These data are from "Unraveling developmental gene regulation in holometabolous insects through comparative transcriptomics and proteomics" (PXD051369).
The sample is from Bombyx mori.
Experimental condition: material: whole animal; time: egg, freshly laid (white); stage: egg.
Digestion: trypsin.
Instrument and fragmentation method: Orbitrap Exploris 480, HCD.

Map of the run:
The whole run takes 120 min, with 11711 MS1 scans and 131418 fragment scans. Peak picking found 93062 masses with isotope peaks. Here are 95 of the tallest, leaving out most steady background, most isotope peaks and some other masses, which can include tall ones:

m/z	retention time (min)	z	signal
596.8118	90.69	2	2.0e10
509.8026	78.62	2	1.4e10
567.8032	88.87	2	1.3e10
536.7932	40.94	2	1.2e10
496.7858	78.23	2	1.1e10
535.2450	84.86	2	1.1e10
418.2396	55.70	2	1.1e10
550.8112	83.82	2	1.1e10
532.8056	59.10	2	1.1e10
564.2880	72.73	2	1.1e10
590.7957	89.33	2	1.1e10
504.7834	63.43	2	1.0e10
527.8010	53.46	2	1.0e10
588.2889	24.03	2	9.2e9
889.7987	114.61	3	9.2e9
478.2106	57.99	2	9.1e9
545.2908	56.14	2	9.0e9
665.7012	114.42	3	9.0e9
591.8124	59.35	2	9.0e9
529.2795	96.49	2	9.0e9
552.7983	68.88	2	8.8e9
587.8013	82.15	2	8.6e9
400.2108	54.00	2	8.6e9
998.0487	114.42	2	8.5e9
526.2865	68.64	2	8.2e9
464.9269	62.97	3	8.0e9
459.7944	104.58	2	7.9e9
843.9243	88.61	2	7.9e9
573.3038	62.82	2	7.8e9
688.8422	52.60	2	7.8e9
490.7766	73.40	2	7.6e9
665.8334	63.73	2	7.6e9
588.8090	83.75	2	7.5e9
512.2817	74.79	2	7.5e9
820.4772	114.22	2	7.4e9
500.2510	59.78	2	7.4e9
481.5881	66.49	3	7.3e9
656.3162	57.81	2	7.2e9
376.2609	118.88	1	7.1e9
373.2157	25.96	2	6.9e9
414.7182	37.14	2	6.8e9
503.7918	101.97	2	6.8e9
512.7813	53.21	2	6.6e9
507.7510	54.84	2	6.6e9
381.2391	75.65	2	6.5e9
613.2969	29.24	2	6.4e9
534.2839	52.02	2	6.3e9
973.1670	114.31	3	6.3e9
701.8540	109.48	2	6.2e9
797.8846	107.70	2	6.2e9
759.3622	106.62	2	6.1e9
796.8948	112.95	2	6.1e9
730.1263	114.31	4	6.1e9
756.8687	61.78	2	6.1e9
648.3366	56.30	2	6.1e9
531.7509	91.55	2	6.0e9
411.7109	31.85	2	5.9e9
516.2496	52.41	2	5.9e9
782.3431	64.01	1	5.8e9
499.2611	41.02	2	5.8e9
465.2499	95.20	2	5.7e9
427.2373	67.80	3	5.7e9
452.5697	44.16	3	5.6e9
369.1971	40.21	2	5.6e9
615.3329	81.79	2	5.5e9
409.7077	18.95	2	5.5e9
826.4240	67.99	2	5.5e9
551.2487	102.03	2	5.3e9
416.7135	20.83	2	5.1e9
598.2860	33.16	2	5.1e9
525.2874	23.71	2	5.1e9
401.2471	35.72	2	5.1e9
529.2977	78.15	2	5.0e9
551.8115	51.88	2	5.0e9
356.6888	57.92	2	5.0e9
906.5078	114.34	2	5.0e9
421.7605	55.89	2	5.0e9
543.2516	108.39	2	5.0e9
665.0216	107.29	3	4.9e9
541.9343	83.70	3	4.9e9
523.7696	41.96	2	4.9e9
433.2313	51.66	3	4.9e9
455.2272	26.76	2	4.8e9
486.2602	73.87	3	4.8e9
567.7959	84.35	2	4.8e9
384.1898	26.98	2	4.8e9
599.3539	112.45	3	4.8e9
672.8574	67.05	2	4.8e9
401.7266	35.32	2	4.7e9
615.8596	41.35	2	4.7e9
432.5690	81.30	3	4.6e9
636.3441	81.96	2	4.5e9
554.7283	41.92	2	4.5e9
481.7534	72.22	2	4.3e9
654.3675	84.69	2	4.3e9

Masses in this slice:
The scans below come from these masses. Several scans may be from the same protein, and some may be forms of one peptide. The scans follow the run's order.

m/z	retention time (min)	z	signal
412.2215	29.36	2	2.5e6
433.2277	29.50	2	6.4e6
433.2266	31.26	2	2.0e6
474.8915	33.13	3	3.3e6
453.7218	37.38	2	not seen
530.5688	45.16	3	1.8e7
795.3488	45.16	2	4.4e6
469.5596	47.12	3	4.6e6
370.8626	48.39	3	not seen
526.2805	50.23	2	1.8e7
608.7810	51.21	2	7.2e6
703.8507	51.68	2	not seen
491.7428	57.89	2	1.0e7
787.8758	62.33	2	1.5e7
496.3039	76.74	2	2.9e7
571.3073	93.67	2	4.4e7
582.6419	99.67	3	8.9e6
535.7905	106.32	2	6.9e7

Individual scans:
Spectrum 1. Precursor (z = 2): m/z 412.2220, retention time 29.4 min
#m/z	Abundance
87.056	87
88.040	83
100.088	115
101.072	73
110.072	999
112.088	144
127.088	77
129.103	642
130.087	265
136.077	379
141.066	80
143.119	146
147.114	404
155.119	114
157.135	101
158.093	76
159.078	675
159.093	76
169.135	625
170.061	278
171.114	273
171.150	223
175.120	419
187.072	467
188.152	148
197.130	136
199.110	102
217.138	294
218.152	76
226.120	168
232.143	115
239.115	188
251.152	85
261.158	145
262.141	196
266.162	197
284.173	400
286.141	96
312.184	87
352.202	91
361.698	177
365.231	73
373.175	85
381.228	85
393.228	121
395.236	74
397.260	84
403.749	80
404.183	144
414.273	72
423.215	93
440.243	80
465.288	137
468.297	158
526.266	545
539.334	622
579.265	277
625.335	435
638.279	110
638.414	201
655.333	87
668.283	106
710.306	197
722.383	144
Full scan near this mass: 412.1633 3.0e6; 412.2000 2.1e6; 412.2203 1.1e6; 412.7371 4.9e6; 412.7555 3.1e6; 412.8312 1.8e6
Assignments: 175.120 = y1 +R | 526.266 = y4 +STY | 625.335 = y5 +V | 722.383 = y6 +P | 361.698 = y6(2+) | 199.110 = b2 +TP | 158.093 = y1-17 | 171.114 = a2 | 112.088 = imm R-17 | 136.077 = imm Y
First choice: TPVSTYR
Match probability: 90%
From: Lysosomal acid phosphatase (A0A8R1WHA6)

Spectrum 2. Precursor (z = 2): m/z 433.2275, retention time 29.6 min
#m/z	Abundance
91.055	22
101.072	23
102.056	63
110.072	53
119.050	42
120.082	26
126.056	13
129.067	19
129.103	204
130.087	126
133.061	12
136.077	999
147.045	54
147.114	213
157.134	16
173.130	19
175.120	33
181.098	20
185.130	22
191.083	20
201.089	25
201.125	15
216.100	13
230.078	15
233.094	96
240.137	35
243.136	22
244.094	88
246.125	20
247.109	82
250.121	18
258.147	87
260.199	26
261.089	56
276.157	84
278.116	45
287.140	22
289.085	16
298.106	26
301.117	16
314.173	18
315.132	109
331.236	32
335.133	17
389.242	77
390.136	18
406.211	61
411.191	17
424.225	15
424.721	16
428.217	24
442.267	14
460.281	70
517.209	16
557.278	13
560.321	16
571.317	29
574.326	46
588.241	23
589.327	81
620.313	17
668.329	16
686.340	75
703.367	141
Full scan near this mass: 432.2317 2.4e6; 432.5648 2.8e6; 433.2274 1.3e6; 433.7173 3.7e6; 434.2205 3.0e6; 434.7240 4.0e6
Assignments: 147.114 = y1 +K | 260.199 = y2 +L | 331.236 = y3 +A | 574.326 = y5 +DQ | 129.103 = y1-18 | 130.087 = y1-17 | 442.267 = y4-17 | 390.136 = b3-17 | 517.209 = b4-18 | 588.241 = b5-18 | 101.072 = a1 | 424.225 = precursor-18(2+) | 157.134 = internal AL-28 | 185.130 = internal AL | 216.100 = internal DQ-28 | 244.094 = internal DQ | 315.132 = internal DQA | 428.217 = internal DQAL | 136.077 = imm Y
First choice: QYDQALK
Match probability: 95%
From: 30K protein 9 (692452, H9J4M5)

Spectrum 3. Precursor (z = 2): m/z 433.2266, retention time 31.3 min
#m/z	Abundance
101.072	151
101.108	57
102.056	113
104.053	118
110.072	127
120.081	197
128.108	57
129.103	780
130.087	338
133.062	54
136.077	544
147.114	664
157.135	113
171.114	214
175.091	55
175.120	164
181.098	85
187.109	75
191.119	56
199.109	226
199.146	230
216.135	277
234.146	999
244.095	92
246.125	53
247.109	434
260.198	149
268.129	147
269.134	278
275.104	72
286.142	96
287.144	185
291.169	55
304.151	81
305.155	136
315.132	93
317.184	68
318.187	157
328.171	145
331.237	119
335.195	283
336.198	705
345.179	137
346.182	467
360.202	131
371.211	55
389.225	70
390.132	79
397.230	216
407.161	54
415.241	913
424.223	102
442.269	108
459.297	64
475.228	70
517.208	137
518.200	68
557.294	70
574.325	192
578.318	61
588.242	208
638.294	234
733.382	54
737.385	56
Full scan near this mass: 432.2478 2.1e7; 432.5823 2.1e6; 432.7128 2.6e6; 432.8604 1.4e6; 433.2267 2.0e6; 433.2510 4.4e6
The same precursor as scan 2, but 2 min later. Shared peaks include scan 2's y1, y2, y3 and y5.
Assignments: 147.114 = y1 +K | 260.198 = y2 +L | 331.237 = y3 +A | 459.297 = y4 +Q | 574.325 = y5 +D | 737.385 = y6 +Y | 407.161 = b3 +QYD | 129.103 = y1-18 | 130.087 = y1-17 | 442.269 = y4-17 | 557.294 = y5-17 | 275.104 = b2-17 | 390.132 = b3-17 | 517.208 = b4-18 | 588.242 = b5-18 | 101.072 = a1 | 424.223 = precursor-18(2+) | 315.132 = internal DQA | 101.108 = imm K | 136.077 = imm Y
First choice: QYDQALK
Match probability: 99%
From: 30K protein 9 (692452, H9J4M5)

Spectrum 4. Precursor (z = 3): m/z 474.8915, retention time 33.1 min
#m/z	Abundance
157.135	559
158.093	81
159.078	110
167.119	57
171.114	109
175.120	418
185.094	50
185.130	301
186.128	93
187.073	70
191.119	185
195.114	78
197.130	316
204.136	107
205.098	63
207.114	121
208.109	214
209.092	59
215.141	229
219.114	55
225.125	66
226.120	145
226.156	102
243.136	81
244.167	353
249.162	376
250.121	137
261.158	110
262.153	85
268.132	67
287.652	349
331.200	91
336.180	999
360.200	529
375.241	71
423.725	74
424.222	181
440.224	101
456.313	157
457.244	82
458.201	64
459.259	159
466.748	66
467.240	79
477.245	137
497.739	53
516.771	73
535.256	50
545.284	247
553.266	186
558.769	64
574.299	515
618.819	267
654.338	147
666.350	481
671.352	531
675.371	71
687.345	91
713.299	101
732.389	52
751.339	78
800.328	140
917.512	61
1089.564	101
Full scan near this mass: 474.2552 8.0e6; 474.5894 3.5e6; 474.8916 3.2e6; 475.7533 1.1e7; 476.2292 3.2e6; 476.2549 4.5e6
Assignments: 175.120 = y1 +R | 262.153 = y2 +S | 375.241 = y3 +L | 751.339 = y6 +DNM[+15.9949] | 440.224 = y7(2+) +K | 497.739 = y8(2+) +D | 243.136 = b2 +EI | 158.093 = y1-17 | 687.345 = y6-64 | 225.125 = b2-18 | 215.141 = a2
First choice: EIDADKDNM[+15.9949]LSR
Match probability: 90%
From: peptidylprolyl isomerase (A0A8R2MB84)

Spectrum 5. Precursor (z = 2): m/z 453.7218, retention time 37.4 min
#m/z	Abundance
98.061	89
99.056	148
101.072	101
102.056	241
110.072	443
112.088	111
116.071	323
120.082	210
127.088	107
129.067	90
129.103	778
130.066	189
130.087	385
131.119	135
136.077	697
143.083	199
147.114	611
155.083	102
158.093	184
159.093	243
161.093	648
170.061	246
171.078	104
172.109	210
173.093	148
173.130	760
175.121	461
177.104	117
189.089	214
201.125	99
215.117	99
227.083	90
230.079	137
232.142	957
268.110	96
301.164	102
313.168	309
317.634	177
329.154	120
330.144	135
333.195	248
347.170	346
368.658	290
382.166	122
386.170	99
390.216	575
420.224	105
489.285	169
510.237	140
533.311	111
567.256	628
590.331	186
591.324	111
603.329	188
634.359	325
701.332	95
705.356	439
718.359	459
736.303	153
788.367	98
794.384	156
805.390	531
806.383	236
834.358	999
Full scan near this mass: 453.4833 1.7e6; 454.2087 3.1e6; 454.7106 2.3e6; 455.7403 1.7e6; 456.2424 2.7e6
Assignments: 147.114 = y1 +K | 333.195 = y2 +W | 390.216 = y3 +G | 489.285 = y4 +V | 603.329 = y5 +N | 718.359 = y6 +D | 805.390 = y7 +S | 189.089 = b2 +TS | 129.103 = y1-18 | 130.087 = y1-17 | 701.332 = y6-17 | 788.367 = y7-17 | 171.078 = b2-18 | 161.093 = a2 | 386.170 = internal DNVG | 159.093 = imm W
First choice: TSDNVGWK
Match probability: 99%
From: 30K protein 9 (692452, H9J4M5)

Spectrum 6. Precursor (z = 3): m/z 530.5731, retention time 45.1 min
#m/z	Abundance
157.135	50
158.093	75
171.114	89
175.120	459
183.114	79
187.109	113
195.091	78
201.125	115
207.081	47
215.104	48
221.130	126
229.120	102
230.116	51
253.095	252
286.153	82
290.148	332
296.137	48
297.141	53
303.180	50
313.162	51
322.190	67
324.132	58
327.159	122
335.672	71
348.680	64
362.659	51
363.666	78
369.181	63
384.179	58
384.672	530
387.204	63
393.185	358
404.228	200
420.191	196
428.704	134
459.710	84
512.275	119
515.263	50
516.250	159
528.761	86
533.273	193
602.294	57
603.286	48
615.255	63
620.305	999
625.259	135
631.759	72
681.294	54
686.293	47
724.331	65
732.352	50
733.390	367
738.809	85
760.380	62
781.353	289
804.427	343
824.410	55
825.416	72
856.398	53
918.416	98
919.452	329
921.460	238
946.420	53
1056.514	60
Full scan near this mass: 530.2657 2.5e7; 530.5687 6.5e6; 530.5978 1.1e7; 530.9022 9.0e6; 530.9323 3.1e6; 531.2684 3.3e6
Assignments: 175.120 = y1 +R | 290.148 = y2 +D | 625.259 = y5 +YGD | 724.331 = y6 +V | 781.353 = y7 +G | 918.416 = y8 +H | 459.710 = y8(2+) | 631.759 = y11(2+) +DND | 681.294 = y12(2+) +V | 738.809 = y13(2+) +D | 229.120 = b2 +ID | 158.093 = y1-17 | 201.125 = a2
First choice: IDVDNDHGVYGDDR
Match probability: 90%
From: 30K protein 9 (692452, H9J4M5)

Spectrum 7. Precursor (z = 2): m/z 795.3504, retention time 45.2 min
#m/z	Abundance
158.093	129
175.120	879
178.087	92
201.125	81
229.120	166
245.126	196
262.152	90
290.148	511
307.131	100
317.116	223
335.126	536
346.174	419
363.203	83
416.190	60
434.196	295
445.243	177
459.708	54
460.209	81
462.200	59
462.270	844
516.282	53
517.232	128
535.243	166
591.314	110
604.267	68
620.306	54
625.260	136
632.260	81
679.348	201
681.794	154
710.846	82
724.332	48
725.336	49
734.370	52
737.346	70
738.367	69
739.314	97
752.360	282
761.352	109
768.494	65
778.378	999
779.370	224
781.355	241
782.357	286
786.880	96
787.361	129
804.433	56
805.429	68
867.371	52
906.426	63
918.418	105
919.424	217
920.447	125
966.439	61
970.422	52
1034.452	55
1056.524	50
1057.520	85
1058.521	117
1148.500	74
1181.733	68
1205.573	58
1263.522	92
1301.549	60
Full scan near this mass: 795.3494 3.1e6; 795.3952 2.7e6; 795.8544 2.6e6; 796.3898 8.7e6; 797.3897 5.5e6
Same neutral mass as scan 6, in a different charge state and at about the same time. Shared peaks include that scan's b2, y1, y2, y5, y6, y7, y8 and y8(2+).
Assignments: 175.120 = y1 +R | 290.148 = y2 +D | 462.200 = y4 +GD | 625.260 = y5 +Y | 724.332 = y6 +V | 781.355 = y7 +G | 918.418 = y8 +H | 459.708 = y8(2+) | 229.120 = b2 +ID | 158.093 = y1-17 | 201.125 = a2
First choice: IDVDNDHGVYGDDR
Match probability: 99%
From: 30K protein 9 (692452, H9J4M5)

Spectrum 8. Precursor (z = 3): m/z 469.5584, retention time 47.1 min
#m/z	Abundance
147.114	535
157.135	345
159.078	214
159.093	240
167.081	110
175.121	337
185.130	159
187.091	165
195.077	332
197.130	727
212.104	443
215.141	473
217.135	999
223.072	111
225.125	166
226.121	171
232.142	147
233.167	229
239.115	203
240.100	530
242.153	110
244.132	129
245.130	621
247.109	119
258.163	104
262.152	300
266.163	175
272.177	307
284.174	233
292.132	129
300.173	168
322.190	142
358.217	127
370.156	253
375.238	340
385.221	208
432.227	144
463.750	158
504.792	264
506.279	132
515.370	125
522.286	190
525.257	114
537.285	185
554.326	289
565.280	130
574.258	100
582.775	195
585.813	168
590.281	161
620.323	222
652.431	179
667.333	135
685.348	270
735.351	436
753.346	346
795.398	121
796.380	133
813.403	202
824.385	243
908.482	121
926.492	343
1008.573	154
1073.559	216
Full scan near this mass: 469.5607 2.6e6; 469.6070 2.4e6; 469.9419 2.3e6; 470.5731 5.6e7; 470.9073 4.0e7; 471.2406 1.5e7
Relative to scan 4, this peptide measures about 16.00 Da lighter. Shared peaks include that scan's y1, y2 and y3. Moved by the same mass, divided by the ion's charge: scan 4's y6 to 735.351, y7(2+) to 432.227.
Assignments: 175.121 = y1 +R | 262.152 = y2 +S | 375.238 = y3 +L | 506.279 = y4 +M | 620.323 = y5 +N | 735.351 = y6 +D | 432.227 = y7(2+) +K | 525.257 = y9(2+) +AD | 582.775 = y10(2+) +D | 245.130 = y4-17(2+) | 574.258 = y10-17(2+) | 225.125 = b2-18 | 215.141 = a2
First choice: EIDADKDNMLSR
Match probability: 99%
From: peptidylprolyl isomerase (A0A8R2MB84)

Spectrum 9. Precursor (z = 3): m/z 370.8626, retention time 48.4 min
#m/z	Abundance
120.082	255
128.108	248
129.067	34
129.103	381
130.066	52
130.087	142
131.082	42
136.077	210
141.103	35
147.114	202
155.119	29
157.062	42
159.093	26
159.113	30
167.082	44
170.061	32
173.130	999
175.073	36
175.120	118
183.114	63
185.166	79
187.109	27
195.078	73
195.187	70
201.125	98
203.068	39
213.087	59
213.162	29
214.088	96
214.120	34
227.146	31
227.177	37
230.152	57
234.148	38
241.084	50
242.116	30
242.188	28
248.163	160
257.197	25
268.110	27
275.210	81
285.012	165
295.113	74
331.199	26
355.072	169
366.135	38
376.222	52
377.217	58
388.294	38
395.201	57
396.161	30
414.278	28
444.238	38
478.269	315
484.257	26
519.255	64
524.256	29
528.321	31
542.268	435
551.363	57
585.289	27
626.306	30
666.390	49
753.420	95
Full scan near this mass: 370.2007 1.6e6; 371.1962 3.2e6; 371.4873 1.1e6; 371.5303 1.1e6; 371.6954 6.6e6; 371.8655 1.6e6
Assignments: 147.114 = y1 +K | 275.210 = y2 +K | 388.294 = y3 +L | 551.363 = y4 +Y | 666.390 = y5 +D | 753.420 = y6 +S | 377.217 = y6(2+) | 129.103 = y1-18 | 130.087 = y1-17 | 257.197 = y2-18 | 241.084 = b2-18 | 136.077 = imm Y
First choice: EEVSDYLKK
Match probability: 99%
From: peptidylprolyl isomerase (A0A8R2MB84)

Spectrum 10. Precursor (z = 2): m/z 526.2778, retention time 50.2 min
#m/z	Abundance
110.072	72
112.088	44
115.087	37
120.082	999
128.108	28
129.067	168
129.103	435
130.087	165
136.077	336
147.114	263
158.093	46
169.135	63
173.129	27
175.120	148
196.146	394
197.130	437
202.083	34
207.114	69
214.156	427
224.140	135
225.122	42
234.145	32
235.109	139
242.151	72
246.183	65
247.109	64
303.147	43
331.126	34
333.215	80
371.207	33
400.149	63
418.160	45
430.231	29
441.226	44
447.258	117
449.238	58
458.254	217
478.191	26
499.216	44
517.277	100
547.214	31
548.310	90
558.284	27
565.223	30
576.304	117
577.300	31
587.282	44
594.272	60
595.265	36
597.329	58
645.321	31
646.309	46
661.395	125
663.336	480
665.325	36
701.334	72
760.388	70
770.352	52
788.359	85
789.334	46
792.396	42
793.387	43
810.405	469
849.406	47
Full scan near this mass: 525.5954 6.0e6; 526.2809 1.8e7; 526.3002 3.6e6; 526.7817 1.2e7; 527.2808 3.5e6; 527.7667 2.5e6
Assignments: 147.114 = y1 +K | 246.183 = y2 +V | 333.215 = y3 +S | 447.258 = y4 +N | 576.304 = y5 +E | 663.336 = y6 +S | 810.405 = y7 +F | 242.151 = b2 +QI | 129.103 = y1-18 | 130.087 = y1-17 | 430.231 = y4-17 | 645.321 = y6-18 | 646.309 = y6-17 | 792.396 = y7-18 | 224.140 = b2-18 | 225.122 = b2-17 | 371.207 = b3-18 | 587.282 = b5-18 | 701.334 = b6-18 | 788.359 = b7-18 | 214.156 = a2 | 517.277 = precursor-18(2+) | 202.083 = internal NS | 207.114 = internal FS-28 | 235.109 = internal FS | 331.126 = internal SEN | 418.160 = internal SENS | 120.082 = imm F
First choice: QIFSENSVK
Match probability: 99%
From: 30K protein 9 (692452, H9J4M5)

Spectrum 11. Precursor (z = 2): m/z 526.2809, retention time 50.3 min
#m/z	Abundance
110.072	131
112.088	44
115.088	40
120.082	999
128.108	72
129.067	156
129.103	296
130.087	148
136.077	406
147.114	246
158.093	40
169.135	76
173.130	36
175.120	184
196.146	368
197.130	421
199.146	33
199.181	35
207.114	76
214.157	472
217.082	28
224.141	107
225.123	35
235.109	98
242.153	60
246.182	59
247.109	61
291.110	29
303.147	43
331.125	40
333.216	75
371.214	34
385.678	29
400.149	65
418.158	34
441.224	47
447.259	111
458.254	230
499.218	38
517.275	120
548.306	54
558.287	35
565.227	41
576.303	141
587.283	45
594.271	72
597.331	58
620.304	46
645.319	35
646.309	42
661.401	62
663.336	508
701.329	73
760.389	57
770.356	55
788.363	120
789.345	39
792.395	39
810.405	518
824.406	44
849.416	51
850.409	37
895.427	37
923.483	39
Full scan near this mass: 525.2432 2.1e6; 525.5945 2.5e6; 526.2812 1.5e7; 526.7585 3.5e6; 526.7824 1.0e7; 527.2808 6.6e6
Same precursor as scan 10 and at about the same time. Recurring here: scan 10's b2, y1, y2, y3, y4, y5, y6 and y7.
Assignments: 147.114 = y1 +K | 246.182 = y2 +V | 333.216 = y3 +S | 447.259 = y4 +N | 576.303 = y5 +E | 663.336 = y6 +S | 810.405 = y7 +F | 923.483 = y8 +I | 242.153 = b2 +QI | 129.103 = y1-18 | 130.087 = y1-17 | 558.287 = y5-18 | 645.319 = y6-18 | 646.309 = y6-17 | 792.395 = y7-18 | 224.141 = b2-18 | 225.123 = b2-17 | 371.214 = b3-18 | 587.283 = b5-18 | 701.329 = b6-18 | 788.363 = b7-18 | 789.345 = b7-17 | 214.157 = a2 | 517.275 = precursor-18(2+) | 207.114 = internal FS-28 | 217.082 = internal SE | 235.109 = internal FS | 331.125 = internal SEN | 418.158 = internal SENS | 120.082 = imm F
First choice: QIFSENSVK
Match probability: 90%
From: 30K protein 9 (692452, H9J4M5)

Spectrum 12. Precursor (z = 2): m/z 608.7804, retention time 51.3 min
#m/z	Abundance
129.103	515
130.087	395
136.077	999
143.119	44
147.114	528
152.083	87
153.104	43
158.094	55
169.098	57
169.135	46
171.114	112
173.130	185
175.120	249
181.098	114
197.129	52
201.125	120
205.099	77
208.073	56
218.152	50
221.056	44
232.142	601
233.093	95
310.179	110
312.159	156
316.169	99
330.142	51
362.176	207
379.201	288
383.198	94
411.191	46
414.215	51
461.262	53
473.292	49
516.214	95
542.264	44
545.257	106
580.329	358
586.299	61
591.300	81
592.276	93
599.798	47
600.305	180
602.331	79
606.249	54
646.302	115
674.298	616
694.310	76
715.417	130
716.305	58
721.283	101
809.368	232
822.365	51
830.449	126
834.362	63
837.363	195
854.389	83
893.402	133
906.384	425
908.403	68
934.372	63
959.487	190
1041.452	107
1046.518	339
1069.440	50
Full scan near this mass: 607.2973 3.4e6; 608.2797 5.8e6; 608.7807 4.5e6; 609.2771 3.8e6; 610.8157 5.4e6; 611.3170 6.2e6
Assignments: 175.120 = y1 +R | 606.249 = y5 | 721.283 = y6 +D | 834.362 = y7 +L | 197.129 = b2 +[+26.0157]-LG | 312.159 = b3 +D | 383.198 = b4 +A | 158.094 = y1-17 | 169.135 = a2
First choice: [+26.0157]-LGDALDSDNDR
Match probability: 35%
Lower-ranked matches: another sequence or form - 65%
From: 30K protein 9 (692452, H9J4M5), if the peptide is right

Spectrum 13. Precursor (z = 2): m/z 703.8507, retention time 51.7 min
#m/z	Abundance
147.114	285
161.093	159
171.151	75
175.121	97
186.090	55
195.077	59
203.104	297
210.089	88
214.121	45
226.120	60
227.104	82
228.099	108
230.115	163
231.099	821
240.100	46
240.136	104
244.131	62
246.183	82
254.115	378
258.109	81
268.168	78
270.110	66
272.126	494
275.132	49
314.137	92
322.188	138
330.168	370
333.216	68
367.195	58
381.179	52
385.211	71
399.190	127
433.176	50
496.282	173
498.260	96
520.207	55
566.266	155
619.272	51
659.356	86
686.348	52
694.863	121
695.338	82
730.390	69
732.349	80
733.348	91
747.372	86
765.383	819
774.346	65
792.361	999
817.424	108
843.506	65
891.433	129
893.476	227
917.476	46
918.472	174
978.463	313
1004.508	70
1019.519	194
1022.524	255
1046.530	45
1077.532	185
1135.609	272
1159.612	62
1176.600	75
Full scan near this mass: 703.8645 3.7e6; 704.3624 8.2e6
Assignments: 147.114 = y1 +K | 566.266 = y5 | 792.361 = y7 +PE | 891.433 = y8 +V | 978.463 = y9 +S | 1077.532 = y10 +V | 1176.600 = y11 +V | 231.099 = b2 +TE | 330.168 = b3 +V | 774.346 = y7-18 | 498.260 = b5-18 | 203.104 = a2 | 695.338 = precursor-17(2+)
First choice: TEVVSVPEGC[+57.0215]TTK
Match probability: 99%
From: peptidylprolyl isomerase (A0A8R2MB84)

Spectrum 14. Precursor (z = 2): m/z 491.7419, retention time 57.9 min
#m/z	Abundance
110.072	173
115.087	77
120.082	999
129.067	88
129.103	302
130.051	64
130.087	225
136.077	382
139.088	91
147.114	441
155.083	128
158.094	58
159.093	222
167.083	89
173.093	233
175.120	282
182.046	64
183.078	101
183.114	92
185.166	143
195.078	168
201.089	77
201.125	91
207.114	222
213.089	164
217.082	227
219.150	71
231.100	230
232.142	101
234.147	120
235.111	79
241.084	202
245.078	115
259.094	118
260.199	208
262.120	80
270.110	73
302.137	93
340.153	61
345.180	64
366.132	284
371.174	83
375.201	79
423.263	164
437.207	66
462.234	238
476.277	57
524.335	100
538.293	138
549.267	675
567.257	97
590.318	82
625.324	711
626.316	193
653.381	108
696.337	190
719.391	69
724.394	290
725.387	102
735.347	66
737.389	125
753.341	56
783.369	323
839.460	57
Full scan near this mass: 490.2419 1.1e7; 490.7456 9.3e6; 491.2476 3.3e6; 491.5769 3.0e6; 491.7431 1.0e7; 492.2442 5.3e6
Compared with scan 9, this peptide measures about 128.10 Da lighter. Shared peaks include scan 9's y1. Shifted by that mass: scan 9's y3 to 260.199 (y2 here), y4 to 423.263 (y3 here), y5 to 538.293 (y4 here), y6 to 625.324 (y5 here).
Assignments: 147.114 = y1 +K | 260.199 = y2 +L | 423.263 = y3 +Y | 538.293 = y4 +D | 625.324 = y5 +S | 724.394 = y6 +V | 259.094 = b2 +EE | 129.103 = y1-18 | 130.087 = y1-17 | 241.084 = b2-18 | 340.153 = b3-18 | 231.100 = a2 | 302.137 = internal VSD | 366.132 = internal SDY | 136.077 = imm Y
First choice: EEVSDYLK
Match probability: 99%
From: peptidylprolyl isomerase (A0A8R2MB84)

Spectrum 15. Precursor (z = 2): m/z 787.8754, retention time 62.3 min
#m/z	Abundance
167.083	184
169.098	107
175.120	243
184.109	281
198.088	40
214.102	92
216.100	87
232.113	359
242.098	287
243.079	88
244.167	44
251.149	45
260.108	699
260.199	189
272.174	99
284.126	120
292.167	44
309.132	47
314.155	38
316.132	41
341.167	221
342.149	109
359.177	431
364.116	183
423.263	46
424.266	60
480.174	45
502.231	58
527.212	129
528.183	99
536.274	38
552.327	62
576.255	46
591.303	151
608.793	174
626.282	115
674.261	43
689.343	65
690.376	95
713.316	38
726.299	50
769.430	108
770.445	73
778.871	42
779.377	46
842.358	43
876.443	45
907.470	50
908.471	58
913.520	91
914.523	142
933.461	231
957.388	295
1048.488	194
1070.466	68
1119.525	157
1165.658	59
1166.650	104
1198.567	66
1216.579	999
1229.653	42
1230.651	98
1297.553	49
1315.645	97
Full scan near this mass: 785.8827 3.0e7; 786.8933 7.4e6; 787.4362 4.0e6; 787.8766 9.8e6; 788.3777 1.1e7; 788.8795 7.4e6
Assignments: 260.199 = y2 +IK | 591.303 = y5 +SED | 690.376 = y6 +V | 876.443 = y8 +GE | 933.461 = y9 +G | 1048.488 = y10 +D | 1119.525 = y11 +A | 1216.579 = y12 +P | 608.793 = y12(2+) | 1315.645 = y13 +V | 260.108 = b2 +QM | 359.177 = b3 +V | 1198.567 = y12-18 | 242.098 = b2-18 | 243.079 = b2-17 | 341.167 = b3-18 | 342.149 = b3-17 | 1297.553 = b13-18 | 232.113 = a2 | 778.871 = precursor-18(2+) | 169.098 = internal PA | 284.126 = internal PAD | 527.212 = internal PADGGE | 779.377 = precursor-18(2+) 13C
First choice: QMVPADGGEVSEDIK
Match probability: 99%
From: peptidylprolyl isomerase (A0A8R2MB84)

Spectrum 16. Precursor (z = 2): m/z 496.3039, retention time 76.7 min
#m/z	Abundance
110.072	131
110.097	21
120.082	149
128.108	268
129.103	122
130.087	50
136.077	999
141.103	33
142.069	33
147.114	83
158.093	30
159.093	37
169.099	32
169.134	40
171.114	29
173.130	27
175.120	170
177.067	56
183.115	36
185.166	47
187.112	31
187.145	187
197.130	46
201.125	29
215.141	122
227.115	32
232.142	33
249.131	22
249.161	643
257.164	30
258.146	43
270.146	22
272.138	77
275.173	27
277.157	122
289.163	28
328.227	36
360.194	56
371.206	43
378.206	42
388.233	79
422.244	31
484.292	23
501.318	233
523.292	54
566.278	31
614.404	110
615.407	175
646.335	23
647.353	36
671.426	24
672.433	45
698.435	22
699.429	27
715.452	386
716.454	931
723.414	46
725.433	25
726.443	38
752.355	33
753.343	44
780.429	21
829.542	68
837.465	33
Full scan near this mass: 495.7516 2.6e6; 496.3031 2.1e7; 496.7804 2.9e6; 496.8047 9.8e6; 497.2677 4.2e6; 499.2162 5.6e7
Assignments: 175.120 = y1 +R | 289.163 = y2 +N | 388.233 = y3 +V | 501.318 = y4 +I | 614.404 = y5 +I | 715.452 = y6 +T | 277.157 = b2 +YI | 378.206 = b3 +T | 158.093 = y1-17 | 272.138 = y2-17 | 371.206 = y3-17 | 484.292 = y4-17 | 360.194 = b3-18 | 249.161 = a2 | 187.145 = internal IT-28 | 197.130 = internal IT-18 | 215.141 = internal IT | 328.227 = internal ITI | 136.077 = imm Y
First choice: YITIIVNR
Match probability: 99%
From: 30K protein 9 (692452, H9J4M5)

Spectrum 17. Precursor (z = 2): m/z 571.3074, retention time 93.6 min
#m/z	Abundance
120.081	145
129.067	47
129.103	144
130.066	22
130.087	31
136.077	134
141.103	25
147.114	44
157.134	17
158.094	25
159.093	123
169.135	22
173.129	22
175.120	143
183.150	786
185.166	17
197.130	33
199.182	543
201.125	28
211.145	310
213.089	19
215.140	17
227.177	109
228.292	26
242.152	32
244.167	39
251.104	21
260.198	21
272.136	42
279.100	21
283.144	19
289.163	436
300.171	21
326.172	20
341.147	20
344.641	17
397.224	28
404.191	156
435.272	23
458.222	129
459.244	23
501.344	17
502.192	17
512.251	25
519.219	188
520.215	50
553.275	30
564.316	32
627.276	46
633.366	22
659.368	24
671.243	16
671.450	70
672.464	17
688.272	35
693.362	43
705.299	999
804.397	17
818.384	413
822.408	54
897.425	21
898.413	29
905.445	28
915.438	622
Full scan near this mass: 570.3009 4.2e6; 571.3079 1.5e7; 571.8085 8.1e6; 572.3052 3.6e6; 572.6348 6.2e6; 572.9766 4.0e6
Assignments: 175.120 = y1 +R | 289.163 = y2 +N | 404.191 = y3 +D | 519.219 = y4 +D | 705.299 = y5 +W | 818.384 = y6 +L | 915.438 = y7 +P | 458.222 = y7(2+) | 227.177 = b2 +LI | 158.094 = y1-17 | 272.136 = y2-17 | 502.192 = y4-17 | 251.104 = y4-18(2+) | 688.272 = y5-17 | 344.641 = y5-17(2+) | 897.425 = y7-18 | 898.413 = y7-17 | 199.182 = a2 | 183.150 = internal IP-28 | 211.145 = internal IP | 300.171 = internal LW | 397.224 = internal PLW | 512.251 = internal PLWD | 627.276 = internal PLWDD | 159.093 = imm W
First choice: LIPLWDDNR
Match probability: 99%
From: 30K protein 9 (692452, H9J4M5)

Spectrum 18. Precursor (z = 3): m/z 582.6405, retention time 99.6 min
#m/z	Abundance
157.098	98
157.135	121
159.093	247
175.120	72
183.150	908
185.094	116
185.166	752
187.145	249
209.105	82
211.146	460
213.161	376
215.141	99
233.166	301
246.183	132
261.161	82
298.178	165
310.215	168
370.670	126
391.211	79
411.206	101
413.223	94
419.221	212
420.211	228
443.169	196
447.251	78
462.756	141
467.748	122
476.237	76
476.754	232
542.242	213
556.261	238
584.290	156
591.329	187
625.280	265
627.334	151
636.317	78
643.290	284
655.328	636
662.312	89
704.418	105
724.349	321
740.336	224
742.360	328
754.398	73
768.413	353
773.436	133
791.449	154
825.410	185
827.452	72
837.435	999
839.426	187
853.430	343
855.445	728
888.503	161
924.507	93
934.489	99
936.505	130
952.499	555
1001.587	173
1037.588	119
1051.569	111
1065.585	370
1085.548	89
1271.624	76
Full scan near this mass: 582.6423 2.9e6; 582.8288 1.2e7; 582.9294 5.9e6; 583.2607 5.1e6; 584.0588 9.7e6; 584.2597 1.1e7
Assignments: none made
First choice: not identified

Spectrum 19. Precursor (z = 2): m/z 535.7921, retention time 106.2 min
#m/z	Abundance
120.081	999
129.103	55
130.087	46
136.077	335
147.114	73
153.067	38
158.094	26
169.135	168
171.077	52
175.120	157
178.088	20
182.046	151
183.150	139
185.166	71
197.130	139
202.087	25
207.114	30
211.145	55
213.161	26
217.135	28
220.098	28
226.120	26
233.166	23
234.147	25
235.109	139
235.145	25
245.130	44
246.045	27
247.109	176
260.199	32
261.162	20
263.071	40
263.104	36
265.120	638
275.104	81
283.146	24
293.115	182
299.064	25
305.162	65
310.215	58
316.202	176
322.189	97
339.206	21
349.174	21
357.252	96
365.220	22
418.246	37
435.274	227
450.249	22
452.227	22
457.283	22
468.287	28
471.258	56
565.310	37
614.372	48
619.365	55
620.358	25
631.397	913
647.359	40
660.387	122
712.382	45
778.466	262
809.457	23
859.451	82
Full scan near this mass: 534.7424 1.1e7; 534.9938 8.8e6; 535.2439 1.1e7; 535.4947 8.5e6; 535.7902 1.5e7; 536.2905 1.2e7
Assignments: 175.120 = y1 +R | 322.189 = y2 +F | 435.274 = y3 +I | 631.397 = y5 +PV | 316.202 = y5(2+) | 778.466 = y6 +F | 293.115 = b2 +EY | 158.094 = y1-17 | 305.162 = y2-17 | 418.246 = y3-17 | 614.372 = y5-17 | 275.104 = b2-18 | 265.120 = a2 | 169.135 = internal PV-28 | 185.166 = internal VI-28 | 197.130 = internal PV | 213.161 = internal VI | 217.135 = internal FP-28 | 233.166 = internal IF-28 | 245.130 = internal FP | 261.162 = internal IF | 310.215 = internal PVI | 457.283 = internal FPVI | 120.081 = imm F | 136.077 = imm Y
First choice: EYFPVIFR
Match probability: 99%
From: 30K protein 9 (692452, H9J4M5)

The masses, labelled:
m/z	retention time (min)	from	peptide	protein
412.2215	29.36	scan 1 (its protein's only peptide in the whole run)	TPVSTYR	Lysosomal acid phosphatase (A0A8R1WHA6) (rests on one peptide)
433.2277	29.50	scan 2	QYDQALK	30K protein 9 (H9J4M5)
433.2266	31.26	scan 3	QYDQALK	30K protein 9 (H9J4M5)
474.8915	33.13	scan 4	EIDADKDNM[+15.9949]LSR	peptidylprolyl isomerase (A0A8R2MB84)
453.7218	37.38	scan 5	TSDNVGWK	30K protein 9 (H9J4M5)
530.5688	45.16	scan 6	IDVDNDHGVYGDDR	30K protein 9 (H9J4M5)
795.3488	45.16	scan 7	IDVDNDHGVYGDDR	30K protein 9 (H9J4M5)
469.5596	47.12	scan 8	EIDADKDNMLSR	peptidylprolyl isomerase (A0A8R2MB84)
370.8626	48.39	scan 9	EEVSDYLKK	peptidylprolyl isomerase (A0A8R2MB84)
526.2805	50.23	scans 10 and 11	QIFSENSVK	30K protein 9 (H9J4M5)
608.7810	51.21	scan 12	[+26.0157]-LGDALDSDNDR (only a guess)	30K protein 9 (H9J4M5), if the peptide is right
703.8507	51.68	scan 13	TEVVSVPEGC[+57.0215]TTK	peptidylprolyl isomerase (A0A8R2MB84)
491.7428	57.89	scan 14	EEVSDYLK	peptidylprolyl isomerase (A0A8R2MB84)
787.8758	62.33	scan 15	QMVPADGGEVSEDIK	peptidylprolyl isomerase (A0A8R2MB84)
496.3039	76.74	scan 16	YITIIVNR	30K protein 9 (H9J4M5)
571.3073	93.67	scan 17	LIPLWDDNR	30K protein 9 (H9J4M5)
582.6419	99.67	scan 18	unknown	-
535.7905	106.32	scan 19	EYFPVIFR	30K protein 9 (H9J4M5)

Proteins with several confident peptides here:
- Scans 2, 3, 5, 6, 7, 10, 11, 16, 17 and 19: 7 peptides of 30K protein 9 (692452, H9J4M5). These scans cover residues 65-72, 101-117, 149-165, 185-198 and 225-231 of its 266 residues. Scan 12 may belong here too.
- Scans 4, 8, 9, 13, 14 and 15: 5 peptides of peptidylprolyl isomerase (A0A8R2MB84). These scans cover residues 28-40, 143-154 and 177-200 of its 238 residues.